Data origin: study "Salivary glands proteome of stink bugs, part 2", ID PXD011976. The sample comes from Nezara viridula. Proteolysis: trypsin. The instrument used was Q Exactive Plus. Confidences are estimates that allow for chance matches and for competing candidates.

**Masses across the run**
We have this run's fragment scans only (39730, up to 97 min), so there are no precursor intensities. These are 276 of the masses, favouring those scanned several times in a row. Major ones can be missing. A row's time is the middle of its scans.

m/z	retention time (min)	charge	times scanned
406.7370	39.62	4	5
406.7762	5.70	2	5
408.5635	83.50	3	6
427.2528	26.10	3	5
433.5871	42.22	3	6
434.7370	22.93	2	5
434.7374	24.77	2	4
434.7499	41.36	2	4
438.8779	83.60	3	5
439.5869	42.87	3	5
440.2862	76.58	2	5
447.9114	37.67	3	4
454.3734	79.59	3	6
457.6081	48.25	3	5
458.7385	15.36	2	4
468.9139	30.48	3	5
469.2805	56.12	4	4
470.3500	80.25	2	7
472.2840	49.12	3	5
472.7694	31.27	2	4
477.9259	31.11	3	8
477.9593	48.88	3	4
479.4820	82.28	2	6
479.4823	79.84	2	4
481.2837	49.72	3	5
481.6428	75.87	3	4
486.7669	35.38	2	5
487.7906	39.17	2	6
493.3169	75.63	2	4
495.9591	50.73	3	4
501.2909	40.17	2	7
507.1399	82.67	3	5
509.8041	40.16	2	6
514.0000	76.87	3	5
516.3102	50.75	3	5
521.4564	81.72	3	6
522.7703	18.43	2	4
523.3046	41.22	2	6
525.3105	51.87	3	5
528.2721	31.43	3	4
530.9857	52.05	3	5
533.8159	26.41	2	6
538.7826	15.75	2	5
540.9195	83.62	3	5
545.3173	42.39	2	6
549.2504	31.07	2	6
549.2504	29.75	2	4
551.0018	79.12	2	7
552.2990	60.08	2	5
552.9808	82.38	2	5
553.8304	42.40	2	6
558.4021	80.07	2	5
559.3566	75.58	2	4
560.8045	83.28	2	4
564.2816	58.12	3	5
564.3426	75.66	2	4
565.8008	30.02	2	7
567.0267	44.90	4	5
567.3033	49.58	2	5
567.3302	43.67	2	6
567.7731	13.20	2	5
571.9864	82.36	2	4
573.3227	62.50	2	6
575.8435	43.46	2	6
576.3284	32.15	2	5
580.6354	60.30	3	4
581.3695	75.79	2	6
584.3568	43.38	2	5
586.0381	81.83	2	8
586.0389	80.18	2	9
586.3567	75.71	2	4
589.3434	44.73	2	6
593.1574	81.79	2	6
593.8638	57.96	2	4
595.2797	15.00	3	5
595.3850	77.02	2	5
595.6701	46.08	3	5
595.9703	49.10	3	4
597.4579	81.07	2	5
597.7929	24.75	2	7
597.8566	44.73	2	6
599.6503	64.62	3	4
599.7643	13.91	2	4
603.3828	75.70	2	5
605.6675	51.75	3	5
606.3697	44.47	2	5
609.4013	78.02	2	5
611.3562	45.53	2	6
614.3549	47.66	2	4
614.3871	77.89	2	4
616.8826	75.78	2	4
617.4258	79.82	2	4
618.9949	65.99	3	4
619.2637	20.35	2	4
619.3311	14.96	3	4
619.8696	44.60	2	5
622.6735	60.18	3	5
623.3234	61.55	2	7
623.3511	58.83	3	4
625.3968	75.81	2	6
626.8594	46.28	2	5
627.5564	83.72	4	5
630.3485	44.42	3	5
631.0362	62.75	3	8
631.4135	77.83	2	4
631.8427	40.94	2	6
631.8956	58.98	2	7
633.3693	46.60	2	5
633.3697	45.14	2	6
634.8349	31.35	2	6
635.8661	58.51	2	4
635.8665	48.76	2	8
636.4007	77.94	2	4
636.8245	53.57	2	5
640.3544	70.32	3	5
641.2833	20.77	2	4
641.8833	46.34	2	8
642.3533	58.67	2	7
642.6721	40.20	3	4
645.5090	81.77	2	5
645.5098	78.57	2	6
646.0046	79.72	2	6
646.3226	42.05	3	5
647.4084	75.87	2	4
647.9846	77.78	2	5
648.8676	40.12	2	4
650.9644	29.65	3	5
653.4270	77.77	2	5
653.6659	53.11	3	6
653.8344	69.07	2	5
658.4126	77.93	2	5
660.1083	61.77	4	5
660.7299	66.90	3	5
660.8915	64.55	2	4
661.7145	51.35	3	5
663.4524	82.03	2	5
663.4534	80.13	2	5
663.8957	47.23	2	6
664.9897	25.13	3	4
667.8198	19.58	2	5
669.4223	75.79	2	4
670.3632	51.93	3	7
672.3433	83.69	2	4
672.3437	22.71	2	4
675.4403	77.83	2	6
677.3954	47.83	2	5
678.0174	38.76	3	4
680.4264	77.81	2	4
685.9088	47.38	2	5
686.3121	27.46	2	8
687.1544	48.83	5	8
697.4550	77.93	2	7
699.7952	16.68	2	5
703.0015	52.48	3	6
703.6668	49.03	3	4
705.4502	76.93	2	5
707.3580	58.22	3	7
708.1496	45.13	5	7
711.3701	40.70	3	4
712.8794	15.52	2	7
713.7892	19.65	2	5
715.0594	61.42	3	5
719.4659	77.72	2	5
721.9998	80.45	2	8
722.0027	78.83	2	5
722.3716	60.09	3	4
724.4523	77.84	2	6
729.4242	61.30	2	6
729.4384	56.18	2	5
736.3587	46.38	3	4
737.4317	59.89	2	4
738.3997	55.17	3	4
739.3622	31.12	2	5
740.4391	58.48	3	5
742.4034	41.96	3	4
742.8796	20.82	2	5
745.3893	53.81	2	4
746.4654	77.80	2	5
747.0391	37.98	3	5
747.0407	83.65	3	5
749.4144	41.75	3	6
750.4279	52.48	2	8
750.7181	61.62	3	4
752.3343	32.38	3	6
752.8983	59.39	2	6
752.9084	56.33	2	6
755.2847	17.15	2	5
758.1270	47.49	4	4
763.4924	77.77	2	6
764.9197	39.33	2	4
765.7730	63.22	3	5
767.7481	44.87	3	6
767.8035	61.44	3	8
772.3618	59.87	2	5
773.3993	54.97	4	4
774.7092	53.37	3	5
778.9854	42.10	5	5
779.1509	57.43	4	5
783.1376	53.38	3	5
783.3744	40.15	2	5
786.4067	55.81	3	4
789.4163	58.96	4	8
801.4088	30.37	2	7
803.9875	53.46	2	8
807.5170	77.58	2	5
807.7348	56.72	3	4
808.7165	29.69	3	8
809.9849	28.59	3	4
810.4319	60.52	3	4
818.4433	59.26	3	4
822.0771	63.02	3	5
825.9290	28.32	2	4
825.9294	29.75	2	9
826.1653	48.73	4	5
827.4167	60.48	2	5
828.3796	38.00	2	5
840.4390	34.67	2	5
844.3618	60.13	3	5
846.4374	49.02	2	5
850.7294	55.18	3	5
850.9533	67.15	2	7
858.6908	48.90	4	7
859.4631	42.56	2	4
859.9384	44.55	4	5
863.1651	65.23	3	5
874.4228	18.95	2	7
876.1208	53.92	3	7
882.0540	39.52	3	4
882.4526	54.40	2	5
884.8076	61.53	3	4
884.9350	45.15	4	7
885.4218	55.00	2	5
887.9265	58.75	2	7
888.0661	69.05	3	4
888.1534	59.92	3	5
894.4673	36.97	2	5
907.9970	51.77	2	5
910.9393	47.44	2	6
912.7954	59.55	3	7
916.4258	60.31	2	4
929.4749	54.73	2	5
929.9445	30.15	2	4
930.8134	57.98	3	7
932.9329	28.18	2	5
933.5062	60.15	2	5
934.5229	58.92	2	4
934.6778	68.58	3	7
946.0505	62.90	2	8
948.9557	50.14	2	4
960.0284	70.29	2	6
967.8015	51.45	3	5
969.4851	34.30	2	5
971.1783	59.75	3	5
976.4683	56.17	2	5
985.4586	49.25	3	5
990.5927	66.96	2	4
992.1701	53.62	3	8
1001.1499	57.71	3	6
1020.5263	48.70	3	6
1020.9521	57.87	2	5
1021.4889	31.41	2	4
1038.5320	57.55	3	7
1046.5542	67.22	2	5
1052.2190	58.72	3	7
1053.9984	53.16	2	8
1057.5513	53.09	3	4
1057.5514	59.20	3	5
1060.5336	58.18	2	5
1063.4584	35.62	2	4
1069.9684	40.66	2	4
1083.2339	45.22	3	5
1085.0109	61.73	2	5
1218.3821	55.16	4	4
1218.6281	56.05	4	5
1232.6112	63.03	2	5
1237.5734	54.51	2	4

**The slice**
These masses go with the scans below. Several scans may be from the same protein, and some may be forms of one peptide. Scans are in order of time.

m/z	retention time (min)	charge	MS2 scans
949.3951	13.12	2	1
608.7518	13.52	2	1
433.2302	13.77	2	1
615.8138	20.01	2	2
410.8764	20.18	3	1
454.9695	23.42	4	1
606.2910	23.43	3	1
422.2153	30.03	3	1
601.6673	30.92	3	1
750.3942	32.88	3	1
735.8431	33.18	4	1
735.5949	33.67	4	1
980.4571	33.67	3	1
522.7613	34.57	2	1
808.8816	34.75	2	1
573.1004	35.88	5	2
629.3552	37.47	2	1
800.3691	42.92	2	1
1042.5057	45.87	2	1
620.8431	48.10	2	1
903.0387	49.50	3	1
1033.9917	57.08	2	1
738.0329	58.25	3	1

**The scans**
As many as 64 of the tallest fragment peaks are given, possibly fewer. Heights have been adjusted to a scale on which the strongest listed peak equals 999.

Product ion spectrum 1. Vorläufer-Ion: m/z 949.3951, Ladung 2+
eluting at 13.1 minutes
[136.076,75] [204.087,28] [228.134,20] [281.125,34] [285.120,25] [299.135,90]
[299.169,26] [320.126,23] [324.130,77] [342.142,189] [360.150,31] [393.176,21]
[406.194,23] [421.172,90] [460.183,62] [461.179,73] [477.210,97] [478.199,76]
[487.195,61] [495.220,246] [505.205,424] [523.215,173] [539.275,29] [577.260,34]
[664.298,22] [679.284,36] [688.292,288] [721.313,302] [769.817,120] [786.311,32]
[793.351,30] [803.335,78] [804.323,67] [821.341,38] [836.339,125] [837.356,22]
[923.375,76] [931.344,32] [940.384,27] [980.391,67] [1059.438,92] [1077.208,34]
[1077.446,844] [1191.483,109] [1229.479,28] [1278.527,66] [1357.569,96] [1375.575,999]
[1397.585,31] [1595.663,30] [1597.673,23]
Ranking:
1. SGGTGYPSNPGSN(+0.98)GSGNSGDK (prob. 99%)
Source protein: Chitin-binding type-2 domain-containing protein (NEZAVI_LOCUS14211, A0A9P0MT52)
Identified fragments:
- immonium Y, 136.08
- int PSN-H2O, 281.13
- b(4)-H2O, 285.12
- int PSN, 299.14
- b(5)-H2O, 342.14
- b(5), 360.15
- y(4), 406.19
- a(6), 495.22
- b(6)-H2O, 505.21
- b(6), 523.22
- y(6), 577.26
- y(7), 664.30
- y(15)-H2O^2+, 679.28
- y(15)^2+, 688.29
- y(8), 721.31
- y(16)^2+, 769.82
- a(9), 793.35
- b(9)-H2O, 803.34
- b(9)-NH3, 804.32
- b(9), 821.34
- y(9), 836.34
- y(10), 923.38
- parent-H2O^2+, 940.38
- y(11), 980.39
- y(12)-H2O, 1059.44
- y(12), 1077.45
- y(13), 1191.48
- y(14), 1278.53
- y(15)-H2O, 1357.57
- y(15), 1375.58
- y(17), 1595.66

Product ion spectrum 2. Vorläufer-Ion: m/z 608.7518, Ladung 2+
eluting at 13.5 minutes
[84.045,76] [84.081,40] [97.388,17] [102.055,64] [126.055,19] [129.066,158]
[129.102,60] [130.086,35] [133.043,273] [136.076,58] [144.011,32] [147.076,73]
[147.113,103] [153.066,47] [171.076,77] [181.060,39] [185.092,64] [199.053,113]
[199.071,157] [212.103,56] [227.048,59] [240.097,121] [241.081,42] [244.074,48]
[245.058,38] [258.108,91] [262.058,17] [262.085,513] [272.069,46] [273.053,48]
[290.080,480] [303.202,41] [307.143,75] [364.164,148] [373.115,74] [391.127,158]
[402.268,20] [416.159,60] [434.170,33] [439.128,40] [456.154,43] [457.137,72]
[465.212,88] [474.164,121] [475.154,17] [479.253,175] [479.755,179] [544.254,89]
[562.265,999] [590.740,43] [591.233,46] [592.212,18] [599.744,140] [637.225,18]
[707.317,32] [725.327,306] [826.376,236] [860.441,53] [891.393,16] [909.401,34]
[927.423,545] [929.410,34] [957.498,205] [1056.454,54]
Ranking:
1. C(+57.02)ETTYPTGC(+57.02)K (prob. 99%)
Source protein: Chitin-binding type-2 domain-containing protein (NEZAVI_LOCUS14211, A0A9P0MT52)
Identified fragments:
- immonium E-H2O, 84.05
- immonium K-NH3, 84.08
- immonium E, 102.06
- y(1)-H2O, 129.10
- y(1)-NH3, 130.09
- a(1), 133.04
- immonium Y, 136.08
- y(1), 147.11
- a(2), 262.09
- b(2)-H2O, 272.07
- b(2), 290.08
- y(2), 307.14
- y(3), 364.16
- b(3)-H2O, 373.12
- b(3), 391.13
- int PTGC(+57.02), 416.16
- y(4), 465.21
- b(4)-H2O, 474.16
- y(5)-H2O, 544.25
- y(5), 562.27
- parent-H2O^2+, 599.74
- b(5)-H2O, 637.23
- y(6)-H2O, 707.32
- y(6), 725.33
- y(7), 826.38
- y(8), 927.42
Likely co-fragmented peptide: EQPSQNEVGVK/2 at m/z 607.80, with b(2) 258.11, y(3) 303.20, y(4) 402.27, y(8) 860.44, y(9) 957.50

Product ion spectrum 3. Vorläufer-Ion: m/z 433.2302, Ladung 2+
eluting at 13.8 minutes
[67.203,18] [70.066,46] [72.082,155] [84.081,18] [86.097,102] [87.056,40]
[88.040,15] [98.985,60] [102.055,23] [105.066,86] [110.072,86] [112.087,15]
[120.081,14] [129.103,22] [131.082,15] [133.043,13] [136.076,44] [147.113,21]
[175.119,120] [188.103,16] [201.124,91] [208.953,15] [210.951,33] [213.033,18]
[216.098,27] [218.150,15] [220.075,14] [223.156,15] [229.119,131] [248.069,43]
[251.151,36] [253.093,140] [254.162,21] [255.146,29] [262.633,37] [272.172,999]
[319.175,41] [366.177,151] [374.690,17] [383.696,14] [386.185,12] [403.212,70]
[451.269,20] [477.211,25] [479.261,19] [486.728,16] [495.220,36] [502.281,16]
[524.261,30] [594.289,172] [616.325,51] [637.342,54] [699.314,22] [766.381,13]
Ranking:
1. VELHDPR (prob. 99%)
Source protein: GOLD domain-containing protein (NEZAVI_LOCUS8106, A0A9P0MPS8)
Identified fragments:
- immonium P, 70.07
- immonium V, 72.08
- immonium L/I, 86.10
- immonium D, 88.04
- immonium E, 102.06
- immonium H, 110.07
- immonium R-NH3, 112.09
- y(1), 175.12
- a(2), 201.12
- int LH-CO, 223.16
- b(2), 229.12
- int LH, 251.15
- int HD, 253.09
- y(2)-H2O, 254.16
- y(2)-NH3, 255.15
- y(4)^2+, 262.63
- y(2), 272.17
- y(5)^2+, 319.18
- int LHD, 366.18
- y(6)-H2O^2+, 374.69
- y(6)^2+, 383.70
- a(4), 451.27
- b(4), 479.26
- int ELHD, 495.22
- y(4), 524.26
- b(5), 594.29
- y(5), 637.34
- y(6), 766.38

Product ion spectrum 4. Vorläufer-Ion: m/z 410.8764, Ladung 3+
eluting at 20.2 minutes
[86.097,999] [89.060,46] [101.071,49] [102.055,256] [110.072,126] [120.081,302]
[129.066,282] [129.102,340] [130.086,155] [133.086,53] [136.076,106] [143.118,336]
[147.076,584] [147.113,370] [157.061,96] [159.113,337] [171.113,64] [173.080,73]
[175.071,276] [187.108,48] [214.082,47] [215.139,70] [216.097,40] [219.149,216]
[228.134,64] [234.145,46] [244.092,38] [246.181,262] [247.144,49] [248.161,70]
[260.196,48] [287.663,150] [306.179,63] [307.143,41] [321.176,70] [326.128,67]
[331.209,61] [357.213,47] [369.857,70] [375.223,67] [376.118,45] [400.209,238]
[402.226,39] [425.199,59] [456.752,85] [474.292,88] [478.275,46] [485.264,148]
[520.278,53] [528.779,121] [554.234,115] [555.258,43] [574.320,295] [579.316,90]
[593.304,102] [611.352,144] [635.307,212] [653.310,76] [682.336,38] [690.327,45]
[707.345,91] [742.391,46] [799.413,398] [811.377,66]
Ranking:
1. SSSGIGMHVEVK (prob. 99%)
Source protein: GOLD domain-containing protein (NEZAVI_LOCUS8106, A0A9P0MPS8)
Identified fragments:
- immonium L/I, 86.10
- immonium E, 102.06
- immonium H, 110.07
- y(1)-H2O, 129.10
- y(1)-NH3, 130.09
- int GI-CO, 143.12
- a(2), 147.08
- y(1), 147.11
- b(2)-H2O, 157.06
- int GI, 171.11
- b(2), 175.07
- int GIG, 228.13
- b(3)-H2O, 244.09
- y(2), 246.18
- y(5)^2+, 306.18
- int GMH, 326.13
- y(3)-H2O, 357.21
- y(3), 375.22
- y(7)^2+, 400.21
- int GMHV, 425.20
- y(8)^2+, 456.75
- y(4), 474.29
- y(9)^2+, 485.26
- y(10)^2+, 528.78
- y(5), 611.35
- y(6), 742.39
- y(7), 799.41

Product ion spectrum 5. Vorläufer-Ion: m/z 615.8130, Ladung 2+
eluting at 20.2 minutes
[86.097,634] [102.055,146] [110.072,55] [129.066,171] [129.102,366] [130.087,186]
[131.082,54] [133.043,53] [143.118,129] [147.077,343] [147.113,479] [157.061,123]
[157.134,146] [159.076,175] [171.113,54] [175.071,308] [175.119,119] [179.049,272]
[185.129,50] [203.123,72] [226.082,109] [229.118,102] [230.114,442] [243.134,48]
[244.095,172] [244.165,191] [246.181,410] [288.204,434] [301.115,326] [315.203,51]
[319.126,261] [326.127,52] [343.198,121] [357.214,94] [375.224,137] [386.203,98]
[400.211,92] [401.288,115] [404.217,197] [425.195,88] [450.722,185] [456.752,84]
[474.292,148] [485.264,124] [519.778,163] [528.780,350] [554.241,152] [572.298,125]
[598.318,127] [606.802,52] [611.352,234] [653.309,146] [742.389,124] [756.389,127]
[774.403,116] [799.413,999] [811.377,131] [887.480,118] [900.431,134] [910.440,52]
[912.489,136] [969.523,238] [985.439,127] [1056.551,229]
Same neutral mass as scan 4, at another charge and at about the same time. The peaks in common include that scan's y(4), y(5), y(6), y(7), y(7)^2+, y(8)^2+, y(9)^2+ and y(10)^2+.
Ranking:
1. SSSGIGMHVEVK (prob. 99%)
Source protein: GOLD domain-containing protein (NEZAVI_LOCUS8106, A0A9P0MPS8)
Identified fragments:
- immonium L/I, 86.10
- immonium E, 102.06
- immonium H, 110.07
- y(1)-H2O, 129.10
- y(1)-NH3, 130.09
- int GI-CO, 143.12
- a(2), 147.08
- y(1), 147.11
- b(2)-H2O, 157.06
- int GI, 171.11
- b(2), 175.07
- int VE, 229.12
- b(3)-H2O, 244.10
- y(2), 246.18
- b(4)-H2O, 301.12
- b(4), 319.13
- int GMH, 326.13
- y(3)-H2O, 357.21
- y(3), 375.22
- y(7)^2+, 400.21
- int GMHV, 425.20
- y(8)^2+, 456.75
- y(4), 474.29
- y(9)^2+, 485.26
- y(10)-H2O^2+, 519.78
- y(10)^2+, 528.78
- y(11)^2+, 572.30
- parent-H2O^2+, 606.80
- y(5), 611.35
- y(6), 742.39
- y(7), 799.41
- y(9), 969.52
- b(10), 985.44
- y(10), 1056.55

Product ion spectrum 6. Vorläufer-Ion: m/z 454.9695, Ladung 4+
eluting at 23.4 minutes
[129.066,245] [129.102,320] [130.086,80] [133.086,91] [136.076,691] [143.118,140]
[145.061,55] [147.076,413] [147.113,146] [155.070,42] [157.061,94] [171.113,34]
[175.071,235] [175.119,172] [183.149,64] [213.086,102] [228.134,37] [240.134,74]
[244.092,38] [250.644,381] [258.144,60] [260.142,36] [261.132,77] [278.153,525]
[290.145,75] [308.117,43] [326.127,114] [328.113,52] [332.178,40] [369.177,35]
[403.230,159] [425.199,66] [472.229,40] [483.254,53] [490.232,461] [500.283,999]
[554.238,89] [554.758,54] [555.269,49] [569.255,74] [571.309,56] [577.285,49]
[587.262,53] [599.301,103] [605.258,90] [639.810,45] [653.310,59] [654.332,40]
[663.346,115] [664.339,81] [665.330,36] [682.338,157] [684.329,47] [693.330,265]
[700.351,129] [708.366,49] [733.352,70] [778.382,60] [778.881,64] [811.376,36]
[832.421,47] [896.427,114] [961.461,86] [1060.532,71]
Relative to scan 5, the neutral mass is about 586.24 Da heavier. Shared peaks include scan 5's b(2) and y(1). Shifted by that mass, divided by the ion's charge: scan 5's y(2) to 832.42 (y(7) here), y(3) to 961.46 (y(8) here), y(4) to 1060.53 (y(9) here), y(7)^2+ to 693.33 (y(12)^2+ here), y(9)^2+ to 778.38 (y(14)^2+ here).
Ranking:
1. SSSGIGMHVEVKDPDMK (prob. 99%)
Source protein: GOLD domain-containing protein (NEZAVI_LOCUS8106, A0A9P0MPS8)
Identified fragments:
- y(1)-H2O, 129.10
- y(1)-NH3, 130.09
- a(2), 147.08
- y(1), 147.11
- b(2)-H2O, 157.06
- b(2), 175.07
- int GIG, 228.13
- int SGI-H2O, 240.13
- b(3)-H2O, 244.09
- int SGI, 258.14
- y(2)-H2O, 260.14
- y(2), 278.15
- int GMH, 326.13
- int DPD, 328.11
- int GMHV, 425.20
- y(4), 490.23
- y(10)^2+, 599.30
- y(5), 605.26
- y(12)-H2O^2+, 684.33
- y(12)^2+, 693.33
- y(6), 733.35
- y(14)^2+, 778.38
- y(14)^2+ iso1, 778.88
- y(7), 832.42
- y(8), 961.46
- y(9), 1060.53

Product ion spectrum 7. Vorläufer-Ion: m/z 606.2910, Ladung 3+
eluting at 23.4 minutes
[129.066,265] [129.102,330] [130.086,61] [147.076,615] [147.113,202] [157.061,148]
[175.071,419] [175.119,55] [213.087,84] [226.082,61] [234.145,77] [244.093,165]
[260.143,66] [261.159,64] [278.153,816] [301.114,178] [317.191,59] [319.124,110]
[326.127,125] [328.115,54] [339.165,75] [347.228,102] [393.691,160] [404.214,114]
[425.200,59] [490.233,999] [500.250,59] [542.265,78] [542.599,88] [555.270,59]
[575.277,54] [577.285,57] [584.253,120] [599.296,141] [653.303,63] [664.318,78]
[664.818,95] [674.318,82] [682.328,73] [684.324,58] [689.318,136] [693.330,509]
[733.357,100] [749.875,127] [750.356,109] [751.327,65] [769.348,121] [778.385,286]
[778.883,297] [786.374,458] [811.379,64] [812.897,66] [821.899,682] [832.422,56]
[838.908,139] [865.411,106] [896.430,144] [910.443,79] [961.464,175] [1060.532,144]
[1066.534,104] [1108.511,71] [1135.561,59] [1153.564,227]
The same neutral mass as scan 6, at another charge and at about the same time. Recurring here: scan 6's y(4), y(6), y(7), y(8), y(9), y(10)^2+, y(12)^2+ and y(14)^2+.
Ranking:
1. SSSGIGMHVEVKDPDMK (prob. 99%)
Source protein: GOLD domain-containing protein (NEZAVI_LOCUS8106, A0A9P0MPS8)
Identified fragments:
- y(1)-H2O, 129.10
- y(1)-NH3, 130.09
- a(2), 147.08
- y(1), 147.11
- b(2)-H2O, 157.06
- b(2), 175.07
- int DP, 213.09
- b(3)-H2O, 244.09
- y(2)-H2O, 260.14
- y(2), 278.15
- b(4)-H2O, 301.11
- b(4), 319.12
- int GMH, 326.13
- int DPD, 328.12
- y(4), 490.23
- y(10)^2+, 599.30
- b(13)^2+, 664.32
- y(11)^2+, 664.82
- y(12)-H2O^2+, 684.32
- y(12)^2+, 693.33
- y(6), 733.36
- y(13)^2+, 749.88
- y(14)^2+, 778.39
- y(14)^2+ iso1, 778.88
- y(15)-H2O^2+, 812.90
- y(15)^2+, 821.90
- y(7), 832.42
- y(16)^2+, 865.41
- y(8), 961.46
- y(9), 1060.53
Likely co-fragmented peptide: LSDHMPSPYPNEEAAR/3 at m/z 605.28, with y(1) 175.12, y(3) 317.19, y(5) 575.28, b(5) 584.25, y(6) 689.32, y(7) 786.37

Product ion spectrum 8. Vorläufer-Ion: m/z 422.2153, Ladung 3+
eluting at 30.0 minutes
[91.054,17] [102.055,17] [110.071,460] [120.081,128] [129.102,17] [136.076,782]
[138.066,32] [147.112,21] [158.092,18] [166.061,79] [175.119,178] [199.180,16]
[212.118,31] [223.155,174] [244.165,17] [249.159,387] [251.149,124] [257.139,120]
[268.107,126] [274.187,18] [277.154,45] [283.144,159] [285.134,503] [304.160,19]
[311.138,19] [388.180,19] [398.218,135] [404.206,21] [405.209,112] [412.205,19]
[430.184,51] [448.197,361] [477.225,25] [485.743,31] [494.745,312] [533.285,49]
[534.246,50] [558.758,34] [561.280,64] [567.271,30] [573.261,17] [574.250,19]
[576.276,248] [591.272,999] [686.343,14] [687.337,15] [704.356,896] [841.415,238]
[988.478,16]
Ranking:
1. LYFHIGETER (prob. 99%)
Source protein: GOLD domain-containing protein (NEZAVI_LOCUS8106, A0A9P0MPS8)
Identified fragments:
- immonium E, 102.06
- immonium H, 110.07
- immonium F, 120.08
- immonium Y, 136.08
- y(1)-NH3, 158.09
- y(1), 175.12
- int HI-CO, 223.16
- a(2), 249.16
- int HI, 251.15
- int FH-CO, 257.14
- b(2), 277.15
- int YF-CO, 283.14
- int FH, 285.13
- y(2), 304.16
- int YF, 311.14
- y(3)-NH3, 388.18
- int FHI, 398.22
- y(3), 405.21
- y(7)-H2O^2+, 412.21
- int YFH, 448.20
- y(8)-H2O^2+, 485.74
- y(8)^2+, 494.75
- a(4), 533.29
- y(4), 534.25
- b(4), 561.28
- y(9)-H2O^2+, 567.27
- y(5)-H2O, 573.26
- y(5)-NH3, 574.25
- y(9)^2+, 576.28
- y(5), 591.27
- y(6)-H2O, 686.34
- y(6), 704.36
- y(7), 841.42
- y(8), 988.48

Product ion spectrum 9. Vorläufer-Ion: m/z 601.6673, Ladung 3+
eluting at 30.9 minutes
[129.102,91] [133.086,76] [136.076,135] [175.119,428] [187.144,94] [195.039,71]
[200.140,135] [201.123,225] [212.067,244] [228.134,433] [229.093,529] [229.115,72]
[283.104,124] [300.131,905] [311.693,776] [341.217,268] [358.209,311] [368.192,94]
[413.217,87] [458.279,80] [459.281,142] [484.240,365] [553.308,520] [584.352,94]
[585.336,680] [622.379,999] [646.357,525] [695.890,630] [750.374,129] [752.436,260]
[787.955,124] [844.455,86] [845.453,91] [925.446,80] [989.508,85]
Ranking:
1. NNALVSVPTVADPRPPR (prob. 90%)
Source protein: Nucleotide exchange factor Fes1 domain-containing protein (NEZAVI_LOCUS11234, A0A9P0MRK4)
Identified fragments:
- y(1), 175.12
- int TV, 201.12
- b(2)-NH3, 212.07
- b(2), 229.09
- b(3)-NH3, 283.10
- b(3), 300.13
- y(5)^2+, 311.69
- b(4), 413.22
- int PTVAD, 484.24
- y(10)^2+, 553.31
- y(5), 622.38
- y(12)^2+, 646.36
- y(13)^2+, 695.89
- y(14)^2+, 752.44
- y(15)^2+, 787.96

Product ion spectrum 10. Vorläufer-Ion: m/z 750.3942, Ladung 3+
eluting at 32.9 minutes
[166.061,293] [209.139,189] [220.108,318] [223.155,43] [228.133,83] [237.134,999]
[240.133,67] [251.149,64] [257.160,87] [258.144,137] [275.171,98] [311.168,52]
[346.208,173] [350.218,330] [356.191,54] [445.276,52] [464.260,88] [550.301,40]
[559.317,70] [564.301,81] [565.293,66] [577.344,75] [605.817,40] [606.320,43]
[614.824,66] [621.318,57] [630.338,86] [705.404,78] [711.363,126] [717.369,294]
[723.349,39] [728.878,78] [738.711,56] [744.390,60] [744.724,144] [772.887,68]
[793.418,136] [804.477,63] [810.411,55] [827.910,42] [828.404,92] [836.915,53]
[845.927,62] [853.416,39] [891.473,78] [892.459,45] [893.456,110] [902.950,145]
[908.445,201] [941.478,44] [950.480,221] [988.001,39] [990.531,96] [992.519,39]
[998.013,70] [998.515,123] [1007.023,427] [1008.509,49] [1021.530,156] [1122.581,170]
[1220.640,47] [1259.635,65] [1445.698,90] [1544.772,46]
Ranking:
1. VHLNIQVGEHTIDYANVAQK (prob. 99%)
Source protein: GOLD domain-containing protein (NEZAVI_LOCUS8106, A0A9P0MPS8)
Identified fragments:
- a(2), 209.14
- int HL-CO, 223.16
- int LN, 228.13
- b(2), 237.13
- int HL, 251.15
- y(2)-H2O, 257.16
- y(2)-NH3, 258.14
- y(2), 275.17
- y(3), 346.21
- b(3), 350.22
- int NIQ, 356.19
- y(4), 445.28
- b(4), 464.26
- y(5), 559.32
- b(10)^2+, 564.30
- b(5), 577.34
- b(11)-H2O^2+, 605.82
- b(11)-H2O^2+ iso1, 606.32
- b(11)^2+, 614.82
- y(11)-H2O^2+, 621.32
- b(6), 705.40
- y(19)^3+, 717.37
- y(13)^2+, 723.35
- b(13)^2+, 728.88
- parent-H2O^3+, 744.39
- parent-NH3^3+, 744.72
- y(14)^2+, 772.89
- y(7), 793.42
- b(7), 804.48
- b(14)^2+, 810.41
- y(15)-H2O^2+, 827.91
- y(15)-NH3^2+, 828.40
- y(15)^2+, 836.92
- b(15)^2+, 845.93
- y(16)^2+, 893.46
- b(16)^2+, 902.95
- y(8), 908.45
- y(17)-H2O^2+, 941.48
- y(17)^2+, 950.48
- b(18)^2+, 988.00
- b(9), 990.53
- y(18)-H2O^2+, 998.01
- y(18)-NH3^2+, 998.52
- y(18)^2+, 1007.02
- y(9), 1021.53
- y(10), 1122.58
- y(11), 1259.64
- y(13), 1445.70
- y(14), 1544.77

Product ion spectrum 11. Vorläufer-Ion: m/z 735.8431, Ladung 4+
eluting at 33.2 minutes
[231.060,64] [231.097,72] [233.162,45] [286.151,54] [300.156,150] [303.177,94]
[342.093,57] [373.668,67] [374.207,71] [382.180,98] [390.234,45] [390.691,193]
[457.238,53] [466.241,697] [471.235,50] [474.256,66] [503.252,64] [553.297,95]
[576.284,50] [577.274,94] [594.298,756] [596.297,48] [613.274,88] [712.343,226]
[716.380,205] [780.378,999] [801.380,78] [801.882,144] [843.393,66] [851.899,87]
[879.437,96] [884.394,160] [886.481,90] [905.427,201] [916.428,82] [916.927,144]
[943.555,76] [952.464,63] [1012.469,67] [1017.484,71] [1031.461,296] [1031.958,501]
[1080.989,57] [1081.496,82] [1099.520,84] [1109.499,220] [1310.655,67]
Ranking:
1. FVDHNVGDSKPIYETEN(+0.98)DVWQYQR (prob. 95%)
Source protein: Chitin-binding type-2 domain-containing protein (NEZAVI_LOCUS14211, A0A9P0MT52)
Identified fragments:
- int N(+0.98)D, 231.06
- int ET, 231.10
- y(2)-NH3, 286.15
- y(2), 303.18
- int PIY, 374.21
- y(5)-NH3^2+, 382.18
- y(5)^2+, 390.69
- y(3), 466.24
- int PIYE, 503.25
- y(4)-H2O, 576.28
- y(4)-NH3, 577.27
- y(4), 594.30
- b(5), 613.27
- b(6), 712.34
- y(5), 780.38
- b(14)^2+, 801.38
- b(14)^2+ iso1, 801.88
- b(15)-NH3^2+, 843.39
- b(15)^2+, 851.90
- y(6), 879.44
- b(8), 884.39
- b(16)^2+, 916.43
- b(16)^2+ iso1, 916.93
- b(18)^2+, 1031.46
- b(18)^2+ iso1, 1031.96
- b(19)^2+, 1080.99
- b(10)-H2O, 1081.50
- b(10), 1099.52
- y(8), 1109.50

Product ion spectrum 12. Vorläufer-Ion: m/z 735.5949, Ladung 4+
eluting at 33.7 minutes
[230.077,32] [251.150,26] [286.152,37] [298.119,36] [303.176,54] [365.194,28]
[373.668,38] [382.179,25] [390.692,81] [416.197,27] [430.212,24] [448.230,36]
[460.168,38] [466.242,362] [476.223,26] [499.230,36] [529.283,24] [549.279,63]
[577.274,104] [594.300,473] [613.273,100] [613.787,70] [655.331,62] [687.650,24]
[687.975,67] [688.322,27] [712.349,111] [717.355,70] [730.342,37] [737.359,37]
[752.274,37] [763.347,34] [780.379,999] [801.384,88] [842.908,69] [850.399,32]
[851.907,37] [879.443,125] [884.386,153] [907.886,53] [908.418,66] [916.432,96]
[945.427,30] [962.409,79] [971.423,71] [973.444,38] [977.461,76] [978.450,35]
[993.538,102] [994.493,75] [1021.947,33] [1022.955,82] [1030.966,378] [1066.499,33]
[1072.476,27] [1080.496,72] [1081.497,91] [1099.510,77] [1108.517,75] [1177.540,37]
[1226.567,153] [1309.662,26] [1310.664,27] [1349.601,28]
Relative to scan 11, the neutral mass is about 0.99 Da lighter. The peaks in common include scan 11's b(15)^2+, b(16)^2+, y(2), y(3), y(4), y(5), y(5)^2+ and y(6). Shifted by that mass, divided by the ion's charge: that scan's b(18)^2+ to 1030.97, b(19)^2+ to 1080.50, y(8) to 1108.52.
Ranking:
1. FVDHNVGDSKPIYETENDVWQYQR (prob. 99%)
Source protein: Chitin-binding type-2 domain-containing protein (NEZAVI_LOCUS14211, A0A9P0MT52)
Identified fragments:
- int ND, 230.08
- y(2)-NH3, 286.15
- y(2), 303.18
- y(5)-NH3^2+, 382.18
- y(5)^2+, 390.69
- y(3)-H2O, 448.23
- int TEND, 460.17
- y(3), 466.24
- b(4), 499.23
- y(4)-NH3, 577.27
- y(4), 594.30
- b(5), 613.27
- b(12)^2+, 655.33
- b(18)^3+, 687.65
- b(6), 712.35
- y(5)-NH3, 763.35
- y(5), 780.38
- b(14)^2+, 801.38
- b(15)-H2O^2+, 842.91
- b(15)^2+, 851.91
- y(6), 879.44
- b(8), 884.39
- b(16)^2+, 916.43
- b(9), 971.42
- b(17)^2+, 973.44
- y(7)-NH3, 977.46
- b(18)-H2O^2+, 1021.95
- b(18)^2+, 1030.97
- b(19)^2+, 1080.50
- b(10)-H2O, 1081.50
- b(10), 1099.51
- y(8), 1108.52
- b(12), 1309.66
- b(12) iso1, 1310.66

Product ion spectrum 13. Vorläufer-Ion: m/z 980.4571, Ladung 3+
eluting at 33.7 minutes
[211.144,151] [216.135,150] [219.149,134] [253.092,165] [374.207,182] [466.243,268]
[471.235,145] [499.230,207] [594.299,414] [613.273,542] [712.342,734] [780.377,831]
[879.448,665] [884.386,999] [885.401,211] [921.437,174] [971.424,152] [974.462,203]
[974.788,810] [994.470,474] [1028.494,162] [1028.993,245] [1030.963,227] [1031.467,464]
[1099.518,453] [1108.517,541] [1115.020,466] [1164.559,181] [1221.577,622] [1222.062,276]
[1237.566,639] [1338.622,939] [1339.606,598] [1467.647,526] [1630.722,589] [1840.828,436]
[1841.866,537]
The same neutral mass as scan 12, in a different charge state and at about the same time. Recurring here: that scan's b(9), b(10), b(18)^2+, y(3), y(4), y(5), y(6) and y(8).
Ranking:
1. FVDHNVGDSKPIYETENDVWQYQR (prob. 99%)
Source protein: Chitin-binding type-2 domain-containing protein (NEZAVI_LOCUS14211, A0A9P0MT52)
Identified fragments:
- int PI, 211.14
- int SK, 216.14
- a(2), 219.15
- int DH, 253.09
- int PIY, 374.21
- y(3), 466.24
- a(4), 471.24
- b(4), 499.23
- y(4), 594.30
- b(5), 613.27
- b(6), 712.34
- y(5), 780.38
- y(6), 879.45
- b(8), 884.39
- b(9), 971.42
- parent-H2O^3+, 974.46
- parent-NH3^3+, 974.79
- y(7), 994.47
- y(16)^2+, 1028.49
- y(16)^2+ iso1, 1028.99
- b(18)^2+, 1030.96
- b(18)^2+ iso1, 1031.47
- b(10), 1099.52
- y(8), 1108.52
- y(9), 1237.57
- y(10), 1338.62
- y(11), 1467.65
- y(12), 1630.72

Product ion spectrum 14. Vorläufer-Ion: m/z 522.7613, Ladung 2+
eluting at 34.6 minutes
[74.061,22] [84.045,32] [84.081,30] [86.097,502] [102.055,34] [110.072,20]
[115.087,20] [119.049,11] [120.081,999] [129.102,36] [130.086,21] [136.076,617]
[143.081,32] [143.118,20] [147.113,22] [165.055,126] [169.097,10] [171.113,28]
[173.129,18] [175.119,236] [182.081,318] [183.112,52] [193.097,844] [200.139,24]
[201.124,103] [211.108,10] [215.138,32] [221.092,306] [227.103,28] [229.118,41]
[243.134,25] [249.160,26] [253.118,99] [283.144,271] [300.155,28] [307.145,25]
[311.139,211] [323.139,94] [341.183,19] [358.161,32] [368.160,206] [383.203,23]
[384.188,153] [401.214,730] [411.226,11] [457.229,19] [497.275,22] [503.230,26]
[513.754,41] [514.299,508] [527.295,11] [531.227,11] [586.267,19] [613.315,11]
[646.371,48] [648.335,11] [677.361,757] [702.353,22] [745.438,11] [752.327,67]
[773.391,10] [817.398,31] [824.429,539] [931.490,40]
Ranking:
1. GYFYIPER (prob. 99%)
Source protein: Chitin-binding type-2 domain-containing protein (NEZAVI_LOCUS14211, A0A9P0MT52)
Identified fragments:
- immonium E-H2O, 84.05
- immonium L/I, 86.10
- immonium E, 102.06
- immonium F, 120.08
- immonium Y, 136.08
- y(1), 175.12
- a(2), 193.10
- b(2), 221.09
- int PE, 227.10
- int YF-CO, 283.14
- int YF, 311.14
- b(3), 368.16
- y(3)-H2O, 383.20
- y(3)-NH3, 384.19
- y(3), 401.21
- y(4)-NH3, 497.28
- a(4), 503.23
- parent-H2O^2+, 513.75
- y(4), 514.30
- b(4), 531.23
- y(5), 677.36
- y(6), 824.43

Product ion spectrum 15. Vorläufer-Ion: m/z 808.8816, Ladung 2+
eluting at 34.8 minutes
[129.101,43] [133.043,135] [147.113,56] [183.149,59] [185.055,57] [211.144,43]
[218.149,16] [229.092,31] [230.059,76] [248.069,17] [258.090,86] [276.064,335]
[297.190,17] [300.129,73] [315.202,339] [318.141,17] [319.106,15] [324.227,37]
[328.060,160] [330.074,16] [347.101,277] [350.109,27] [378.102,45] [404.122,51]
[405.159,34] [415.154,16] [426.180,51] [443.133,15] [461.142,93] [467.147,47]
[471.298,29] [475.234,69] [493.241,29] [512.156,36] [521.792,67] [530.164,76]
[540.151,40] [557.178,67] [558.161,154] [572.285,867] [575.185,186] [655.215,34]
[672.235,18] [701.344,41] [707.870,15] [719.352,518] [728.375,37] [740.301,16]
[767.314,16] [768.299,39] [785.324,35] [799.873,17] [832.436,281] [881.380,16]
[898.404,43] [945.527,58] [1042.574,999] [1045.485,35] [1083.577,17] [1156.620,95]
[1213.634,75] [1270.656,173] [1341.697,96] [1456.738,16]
Ranking:
1. C(+57.02)DAGGNPILFPC(+57.02)PAK (prob. 99%)
Source protein: Chitin-binding type-2 domain-containing protein (NEZAVI_LOCUS14211, A0A9P0MT52)
Identified fragments:
- y(1)-H2O, 129.10
- a(1), 133.04
- y(1), 147.11
- int PI-CO, 183.15
- int PI, 211.14
- y(2), 218.15
- int GGN, 229.09
- a(2), 248.07
- int PC(+57.02), 258.09
- b(2), 276.06
- y(3)-H2O, 297.19
- int AGGN, 300.13
- y(3), 315.20
- a(3), 319.11
- int PIL, 324.23
- b(3), 347.10
- b(4), 404.12
- int FPC(+57.02), 405.16
- int PC(+57.02)PA, 426.18
- b(5)-H2O, 443.13
- b(5), 461.14
- int PILF, 471.30
- y(4), 475.23
- y(9)^2+, 521.79
- b(6)-H2O, 557.18
- b(6)-NH3, 558.16
- y(5), 572.29
- b(6), 575.19
- b(7)-NH3, 655.22
- b(7), 672.24
- y(6), 719.35
- int PILFPC(+57.02), 728.38
- b(8)-H2O, 767.31
- b(8)-NH3, 768.30
- b(8), 785.32
- parent-H2O^2+, 799.87
- y(7), 832.44
- b(9)-NH3, 881.38
- b(9), 898.40
- y(8), 945.53
- y(9), 1042.57
- b(10), 1045.49
- y(10), 1156.62
- y(11), 1213.63
- y(12), 1270.66
- y(13), 1341.70
- y(14), 1456.74

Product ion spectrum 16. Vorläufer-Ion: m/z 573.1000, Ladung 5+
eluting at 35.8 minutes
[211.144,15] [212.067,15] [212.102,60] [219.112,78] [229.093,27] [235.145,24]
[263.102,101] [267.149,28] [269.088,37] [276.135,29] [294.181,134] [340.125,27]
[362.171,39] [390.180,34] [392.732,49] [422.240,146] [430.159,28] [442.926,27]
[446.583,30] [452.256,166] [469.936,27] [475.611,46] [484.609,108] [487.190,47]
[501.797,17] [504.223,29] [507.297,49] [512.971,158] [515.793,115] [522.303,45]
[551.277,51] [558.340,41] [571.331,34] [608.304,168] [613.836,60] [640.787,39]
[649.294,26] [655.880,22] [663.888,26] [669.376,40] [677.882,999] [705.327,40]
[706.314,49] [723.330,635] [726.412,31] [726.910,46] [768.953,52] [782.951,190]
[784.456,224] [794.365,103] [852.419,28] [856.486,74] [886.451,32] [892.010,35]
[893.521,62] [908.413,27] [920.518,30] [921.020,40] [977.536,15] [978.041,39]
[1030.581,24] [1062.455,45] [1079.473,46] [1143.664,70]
Ranking: no confident match

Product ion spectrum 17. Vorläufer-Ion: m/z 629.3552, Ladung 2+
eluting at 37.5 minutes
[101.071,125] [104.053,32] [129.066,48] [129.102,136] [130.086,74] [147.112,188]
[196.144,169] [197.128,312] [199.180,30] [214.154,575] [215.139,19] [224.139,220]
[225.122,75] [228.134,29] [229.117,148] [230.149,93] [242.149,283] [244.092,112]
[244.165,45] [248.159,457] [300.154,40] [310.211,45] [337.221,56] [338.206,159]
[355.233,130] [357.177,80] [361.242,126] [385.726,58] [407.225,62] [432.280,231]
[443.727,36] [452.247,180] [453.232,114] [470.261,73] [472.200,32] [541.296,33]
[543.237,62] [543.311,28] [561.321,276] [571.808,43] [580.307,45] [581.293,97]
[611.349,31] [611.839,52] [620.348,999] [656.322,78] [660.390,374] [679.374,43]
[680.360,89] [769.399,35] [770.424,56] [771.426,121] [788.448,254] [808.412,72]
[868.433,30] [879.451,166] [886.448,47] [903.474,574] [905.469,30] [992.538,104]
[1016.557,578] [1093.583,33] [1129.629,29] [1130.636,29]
Ranking:
1. QLLDQVEAITK (prob. 99%)
Source protein: GOLD domain-containing protein (NEZAVI_LOCUS8106, A0A9P0MPS8)
Identified fragments:
- a(1), 101.07
- y(1)-H2O, 129.10
- y(1)-NH3, 130.09
- y(1), 147.11
- int IT-H2O, 197.13
- a(2), 214.15
- int IT, 215.14
- b(2)-H2O, 224.14
- b(2)-NH3, 225.12
- int QV, 228.13
- int LD, 229.12
- y(2)-H2O, 230.15
- b(2), 242.15
- int DQ, 244.09
- y(2), 248.16
- int VEA, 300.15
- b(3)-H2O, 337.22
- b(3)-NH3, 338.21
- b(3), 355.23
- int LDQ, 357.18
- y(3), 361.24
- y(7)-H2O^2+, 385.73
- y(4), 432.28
- y(8)-NH3^2+, 443.73
- b(4)-NH3, 453.23
- b(4), 470.26
- int DQVE, 472.20
- y(5)-H2O, 543.31
- y(5), 561.32
- b(5)-H2O, 580.31
- b(5)-NH3, 581.29
- parent-H2O^2+, 620.35
- y(6), 660.39
- b(6)-H2O, 679.37
- b(6)-NH3, 680.36
- y(7)-NH3, 771.43
- y(7), 788.45
- b(7)-H2O, 808.41
- b(8)-H2O, 879.45
- y(8)-NH3, 886.45
- y(8), 903.47
- b(9)-H2O, 992.54
- y(9), 1016.56
- b(10)-H2O, 1093.58

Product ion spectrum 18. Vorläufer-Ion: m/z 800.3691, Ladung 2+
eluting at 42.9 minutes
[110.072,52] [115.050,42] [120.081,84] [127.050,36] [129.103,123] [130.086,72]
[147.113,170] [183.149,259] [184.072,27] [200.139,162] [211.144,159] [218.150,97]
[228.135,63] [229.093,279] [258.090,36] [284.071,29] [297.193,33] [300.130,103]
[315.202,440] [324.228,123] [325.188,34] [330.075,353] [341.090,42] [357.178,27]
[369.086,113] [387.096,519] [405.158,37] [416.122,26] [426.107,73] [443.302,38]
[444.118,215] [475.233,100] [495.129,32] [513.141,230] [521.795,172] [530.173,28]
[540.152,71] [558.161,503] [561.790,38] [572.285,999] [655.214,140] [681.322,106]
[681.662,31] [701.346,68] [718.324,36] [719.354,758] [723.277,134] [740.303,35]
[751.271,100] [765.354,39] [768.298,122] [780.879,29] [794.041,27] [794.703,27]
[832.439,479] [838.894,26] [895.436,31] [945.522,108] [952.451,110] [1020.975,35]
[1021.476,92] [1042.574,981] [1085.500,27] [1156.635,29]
Compared with scan 15, this peptide measures about 17.03 Da lighter. The peaks in common include scan 15's y(3), y(4), y(5), y(6), y(7), y(8), y(9) and y(9)^2+. Moved by the same mass: scan 15's b(3) to 330.08, b(4) to 387.10, b(5) to 444.12, b(6) to 558.16, b(7) to 655.21.
Ranking:
1. C(+39.99)DAGGNPILFPC(+57.02)PAK (prob. 70%)
Source protein: Chitin-binding type-2 domain-containing protein (NEZAVI_LOCUS14211, A0A9P0MT52), if the peptide is right
Identified fragments:
- int GG, 115.05
- immonium F, 120.08
- y(1)-H2O, 129.10
- y(1)-NH3, 130.09
- y(1), 147.11
- int PI-CO, 183.15
- y(2)-H2O, 200.14
- int PI, 211.14
- y(2), 218.15
- int GGN, 229.09
- int PC(+57.02), 258.09
- y(3)-H2O, 297.19
- int AGGN, 300.13
- y(3), 315.20
- int PIL, 324.23
- int NPI, 325.19
- b(3), 330.08
- b(4)-H2O, 369.09
- b(4), 387.10
- int FPC(+57.02), 405.16
- a(5), 416.12
- b(5)-H2O, 426.11
- b(5), 444.12
- y(4), 475.23
- y(9)^2+, 521.80
- b(6)-H2O, 540.15
- b(6), 558.16
- y(5), 572.29
- b(7), 655.21
- y(6), 719.35
- a(8), 740.30
- b(8)-NH3, 751.27
- b(8), 768.30
- y(7), 832.44
- y(8), 945.52
- y(9), 1042.57

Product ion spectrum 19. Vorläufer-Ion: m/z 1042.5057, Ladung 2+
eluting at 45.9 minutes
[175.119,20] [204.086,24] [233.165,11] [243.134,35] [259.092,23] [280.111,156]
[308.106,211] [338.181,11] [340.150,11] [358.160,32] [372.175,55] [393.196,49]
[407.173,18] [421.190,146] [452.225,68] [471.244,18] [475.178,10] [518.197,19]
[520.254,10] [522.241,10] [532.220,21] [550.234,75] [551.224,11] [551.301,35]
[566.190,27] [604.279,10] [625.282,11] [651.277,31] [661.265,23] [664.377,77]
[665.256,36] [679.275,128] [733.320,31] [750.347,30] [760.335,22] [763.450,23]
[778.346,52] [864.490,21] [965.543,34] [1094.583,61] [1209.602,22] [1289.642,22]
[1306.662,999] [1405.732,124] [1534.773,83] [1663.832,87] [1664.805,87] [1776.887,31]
Ranking:
1. C(+57.02)FIEEVPDETTVLVNYR (prob. 99%)
Source protein: GOLD domain-containing protein (NEZAVI_LOCUS8106, A0A9P0MPS8)
Identified fragments:
- y(1), 175.12
- int IE, 243.13
- int EE, 259.09
- a(2), 280.11
- b(2), 308.11
- y(2), 338.18
- int EEV-H2O, 340.15
- int EEV, 358.16
- int IEE, 372.18
- a(3), 393.20
- b(3), 421.19
- y(3), 452.23
- int IEEV, 471.24
- a(4), 522.24
- b(4)-H2O, 532.22
- b(4), 550.23
- a(5), 651.28
- b(5)-H2O, 661.27
- y(5), 664.38
- b(5), 679.28
- a(6), 750.35
- b(6)-H2O, 760.34
- y(6), 763.45
- b(6), 778.35
- y(7), 864.49
- y(8), 965.54
- y(9), 1094.58
- y(10), 1209.60
- y(11)-NH3, 1289.64
- y(11), 1306.66
- y(12), 1405.73
- y(13), 1534.77
- y(14), 1663.83
- y(15), 1776.89

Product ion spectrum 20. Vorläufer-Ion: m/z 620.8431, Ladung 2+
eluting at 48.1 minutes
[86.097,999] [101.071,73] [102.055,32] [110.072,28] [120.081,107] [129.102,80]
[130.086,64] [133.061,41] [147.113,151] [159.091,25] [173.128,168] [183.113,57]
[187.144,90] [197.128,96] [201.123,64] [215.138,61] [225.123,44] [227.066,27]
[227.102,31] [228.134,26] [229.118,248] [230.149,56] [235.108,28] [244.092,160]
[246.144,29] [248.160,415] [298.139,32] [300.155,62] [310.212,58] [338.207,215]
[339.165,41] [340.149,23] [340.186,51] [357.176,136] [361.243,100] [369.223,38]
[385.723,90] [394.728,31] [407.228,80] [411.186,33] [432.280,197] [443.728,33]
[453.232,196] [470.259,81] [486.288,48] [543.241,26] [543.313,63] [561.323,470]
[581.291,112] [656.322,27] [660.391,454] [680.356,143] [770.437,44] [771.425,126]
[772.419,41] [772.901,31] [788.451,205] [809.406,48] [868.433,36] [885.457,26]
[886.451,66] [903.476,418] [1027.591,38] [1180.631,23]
Relative to scan 17, the neutral mass is about 17.02 Da lighter. Recurring here: scan 17's y(1), y(2), y(3), y(4), y(5), y(6), y(7) and y(8). Shifted by that mass: that scan's b(2) to 225.12, b(3) to 338.21, b(4) to 453.23.
Ranking:
1. (-17.03)-QLLDQVEAITK (prob. 99%)
Source protein: GOLD domain-containing protein (NEZAVI_LOCUS8106, A0A9P0MPS8)
Identified fragments:
- immonium L/I, 86.10
- immonium Q, 101.07
- immonium E, 102.06
- y(1)-H2O, 129.10
- y(1)-NH3, 130.09
- y(1), 147.11
- int IT-CO, 187.14
- a(2), 197.13
- int LD-CO, 201.12
- int IT, 215.14
- b(2), 225.12
- int QV, 228.13
- int LD, 229.12
- y(2)-H2O, 230.15
- int DQ, 244.09
- y(2), 248.16
- int VEA, 300.16
- a(3), 310.21
- b(3), 338.21
- int LDQ, 357.18
- y(3), 361.24
- y(7)-H2O^2+, 385.72
- y(7)^2+, 394.73
- y(4), 432.28
- y(8)-NH3^2+, 443.73
- b(4), 453.23
- int LLDQ, 470.26
- y(5)-H2O, 543.31
- y(5), 561.32
- b(5), 581.29
- y(6), 660.39
- b(6), 680.36
- y(7)-H2O, 770.44
- y(7)-NH3, 771.43
- y(7), 788.45
- b(7), 809.41
- y(8)-H2O, 885.46
- y(8)-NH3, 886.45
- y(8), 903.48

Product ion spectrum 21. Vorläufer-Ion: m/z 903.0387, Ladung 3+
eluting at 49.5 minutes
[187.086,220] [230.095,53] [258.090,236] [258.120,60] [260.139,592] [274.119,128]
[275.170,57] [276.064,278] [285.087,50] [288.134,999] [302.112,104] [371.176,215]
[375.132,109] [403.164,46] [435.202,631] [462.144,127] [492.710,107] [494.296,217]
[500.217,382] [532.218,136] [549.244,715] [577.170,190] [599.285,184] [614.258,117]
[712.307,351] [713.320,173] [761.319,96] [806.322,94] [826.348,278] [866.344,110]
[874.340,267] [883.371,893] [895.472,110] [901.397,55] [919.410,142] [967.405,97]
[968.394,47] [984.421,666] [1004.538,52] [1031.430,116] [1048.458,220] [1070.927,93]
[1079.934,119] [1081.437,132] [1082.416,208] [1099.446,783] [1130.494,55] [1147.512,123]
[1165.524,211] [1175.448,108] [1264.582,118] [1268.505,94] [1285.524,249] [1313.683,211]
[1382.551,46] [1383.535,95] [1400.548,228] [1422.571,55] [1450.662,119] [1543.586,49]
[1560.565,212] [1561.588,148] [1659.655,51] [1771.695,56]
Ranking:
1. TWFNPC(+57.02)LEVC(+57.02)DWDTGNYNC(+57.02)QK (prob. 99%)
Source protein: Chitin-binding type-2 domain-containing protein (NEZAVI_LOCUS14211, A0A9P0MT52)
Identified fragments:
- int PC(+57.02)-CO, 230.10
- int PC(+57.02), 258.09
- a(2), 260.14
- int C(+57.02)L, 274.12
- y(2), 275.17
- int C(+57.02)D, 276.06
- b(2), 288.13
- int DW, 302.11
- int PC(+57.02)L, 371.18
- int VC(+57.02)D, 375.13
- int C(+57.02)LE, 403.16
- b(3), 435.20
- int C(+57.02)DW, 462.14
- y(8)^2+, 492.71
- int PC(+57.02)LE, 500.22
- b(4)-NH3, 532.22
- b(4), 549.24
- int C(+57.02)DWD, 577.17
- int PC(+57.02)LEV, 599.29
- y(5), 712.31
- b(6), 806.32
- y(6), 826.35
- y(7)-NH3, 866.34
- y(7), 883.37
- b(7)-H2O, 901.40
- b(7), 919.41
- y(8), 984.42
- b(8)-NH3, 1031.43
- b(8), 1048.46
- y(17)-H2O^2+, 1070.93
- y(17)^2+, 1079.93
- y(9)-H2O, 1081.44
- y(9)-NH3, 1082.42
- y(9), 1099.45
- b(9)-NH3, 1130.49
- b(9), 1147.51
- y(10)-NH3, 1268.51
- y(10), 1285.52
- y(11)-H2O, 1382.55
- y(11)-NH3, 1383.54
- y(11), 1400.55
- b(11), 1422.57
- y(12), 1560.57
- y(13), 1659.66

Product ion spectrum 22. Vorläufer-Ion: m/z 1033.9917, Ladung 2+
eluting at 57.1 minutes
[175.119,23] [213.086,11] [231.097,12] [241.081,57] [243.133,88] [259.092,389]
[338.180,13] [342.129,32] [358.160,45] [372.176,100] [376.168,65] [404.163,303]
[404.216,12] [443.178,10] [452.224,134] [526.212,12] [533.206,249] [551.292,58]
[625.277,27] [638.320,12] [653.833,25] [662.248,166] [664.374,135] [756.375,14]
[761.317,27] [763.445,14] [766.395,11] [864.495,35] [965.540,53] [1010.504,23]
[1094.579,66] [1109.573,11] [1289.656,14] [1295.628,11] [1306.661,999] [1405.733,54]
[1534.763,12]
Relative to scan 19, this peptide measures about 17.03 Da lighter. The peaks in common include that scan's y(5), y(6), y(7), y(8), y(9), y(11), y(12) and y(13). Shifted by that mass: that scan's b(3) to 404.16, b(4) to 533.21, b(5) to 662.25, b(6) to 761.32.
Ranking:
1. C(+39.99)FIEEVPDETTVLVNYR (prob. 70%)
Source protein: GOLD domain-containing protein (NEZAVI_LOCUS8106, A0A9P0MPS8), if the peptide is right
Identified fragments:
- y(1), 175.12
- int PD, 213.09
- int ET, 231.10
- int EE-H2O, 241.08
- int IE, 243.13
- int EE, 259.09
- y(2), 338.18
- int PDE, 342.13
- int EEV, 358.16
- int IEE, 372.18
- a(3), 376.17
- b(3), 404.16
- int PDET, 443.18
- y(3), 452.22
- b(4), 533.21
- y(4), 551.29
- y(11)^2+, 653.83
- b(5), 662.25
- y(5), 664.37
- b(6), 761.32
- y(6), 763.45
- y(7), 864.50
- y(8), 965.54
- y(9), 1094.58
- y(11), 1306.66
- y(12), 1405.73
- y(13), 1534.76

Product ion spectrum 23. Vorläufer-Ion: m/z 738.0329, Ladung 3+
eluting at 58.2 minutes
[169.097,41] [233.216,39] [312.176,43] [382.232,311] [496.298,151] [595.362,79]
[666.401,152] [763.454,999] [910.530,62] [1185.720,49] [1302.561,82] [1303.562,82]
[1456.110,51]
Ranking: unidentified

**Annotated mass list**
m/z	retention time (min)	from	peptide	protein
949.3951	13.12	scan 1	SGGTGYPSNPGSN(+0.98)GSGNSGDK	Chitin-binding type-2 domain-containing protein (A0A9P0MT52)
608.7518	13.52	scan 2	C(+57.02)ETTYPTGC(+57.02)K	Chitin-binding type-2 domain-containing protein (A0A9P0MT52)
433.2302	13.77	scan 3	VELHDPR	GOLD domain-containing protein (A0A9P0MPS8)
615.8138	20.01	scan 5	SSSGIGMHVEVK	GOLD domain-containing protein (A0A9P0MPS8)
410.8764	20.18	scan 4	SSSGIGMHVEVK	GOLD domain-containing protein (A0A9P0MPS8)
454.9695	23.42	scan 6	SSSGIGMHVEVKDPDMK	GOLD domain-containing protein (A0A9P0MPS8)
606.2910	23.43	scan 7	SSSGIGMHVEVKDPDMK	GOLD domain-containing protein (A0A9P0MPS8)
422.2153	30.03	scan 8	LYFHIGETER	GOLD domain-containing protein (A0A9P0MPS8)
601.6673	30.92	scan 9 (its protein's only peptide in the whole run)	NNALVSVPTVADPRPPR	Nucleotide exchange factor Fes1 domain-containing protein (A0A9P0MRK4) (rests on one peptide)
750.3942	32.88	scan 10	VHLNIQVGEHTIDYANVAQK	GOLD domain-containing protein (A0A9P0MPS8)
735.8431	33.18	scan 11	FVDHNVGDSKPIYETEN(+0.98)DVWQYQR	Chitin-binding type-2 domain-containing protein (A0A9P0MT52)
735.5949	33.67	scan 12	FVDHNVGDSKPIYETENDVWQYQR	Chitin-binding type-2 domain-containing protein (A0A9P0MT52)
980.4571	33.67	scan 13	FVDHNVGDSKPIYETENDVWQYQR	Chitin-binding type-2 domain-containing protein (A0A9P0MT52)
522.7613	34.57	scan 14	GYFYIPER	Chitin-binding type-2 domain-containing protein (A0A9P0MT52)
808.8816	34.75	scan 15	C(+57.02)DAGGNPILFPC(+57.02)PAK	Chitin-binding type-2 domain-containing protein (A0A9P0MT52)
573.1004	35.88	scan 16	no label	-
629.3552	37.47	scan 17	QLLDQVEAITK	GOLD domain-containing protein (A0A9P0MPS8)
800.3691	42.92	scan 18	C(+39.99)DAGGNPILFPC(+57.02)PAK (uncertain)	Chitin-binding type-2 domain-containing protein (A0A9P0MT52), if the peptide is right
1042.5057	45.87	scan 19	C(+57.02)FIEEVPDETTVLVNYR	GOLD domain-containing protein (A0A9P0MPS8)
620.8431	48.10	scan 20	(-17.03)-QLLDQVEAITK	GOLD domain-containing protein (A0A9P0MPS8)
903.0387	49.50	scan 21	TWFNPC(+57.02)LEVC(+57.02)DWDTGNYNC(+57.02)QK	Chitin-binding type-2 domain-containing protein (A0A9P0MT52)
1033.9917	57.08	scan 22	C(+39.99)FIEEVPDETTVLVNYR (uncertain)	GOLD domain-containing protein (A0A9P0MPS8), if the peptide is right
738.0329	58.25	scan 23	no label	-

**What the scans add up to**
- Scans 1, 2, 11, 12, 13, 14, 15 and 21: 6 peptides of Chitin-binding type-2 domain-containing protein (NEZAVI_LOCUS14211, A0A9P0MT52). These scans cover residues 47-103, 219-226 and 229-262 of its 266 residues. Scan 18 may belong here too.
- Scans 3, 4, 5, 6, 7, 8, 10, 17, 19 and 20: 7 peptides of GOLD domain-containing protein (NEZAVI_LOCUS8106, A0A9P0MPS8). These scans cover residues 21-30, 32-55, 62-78, 120-139 and 151-161 of its 225 residues. Scan 22 may belong here too.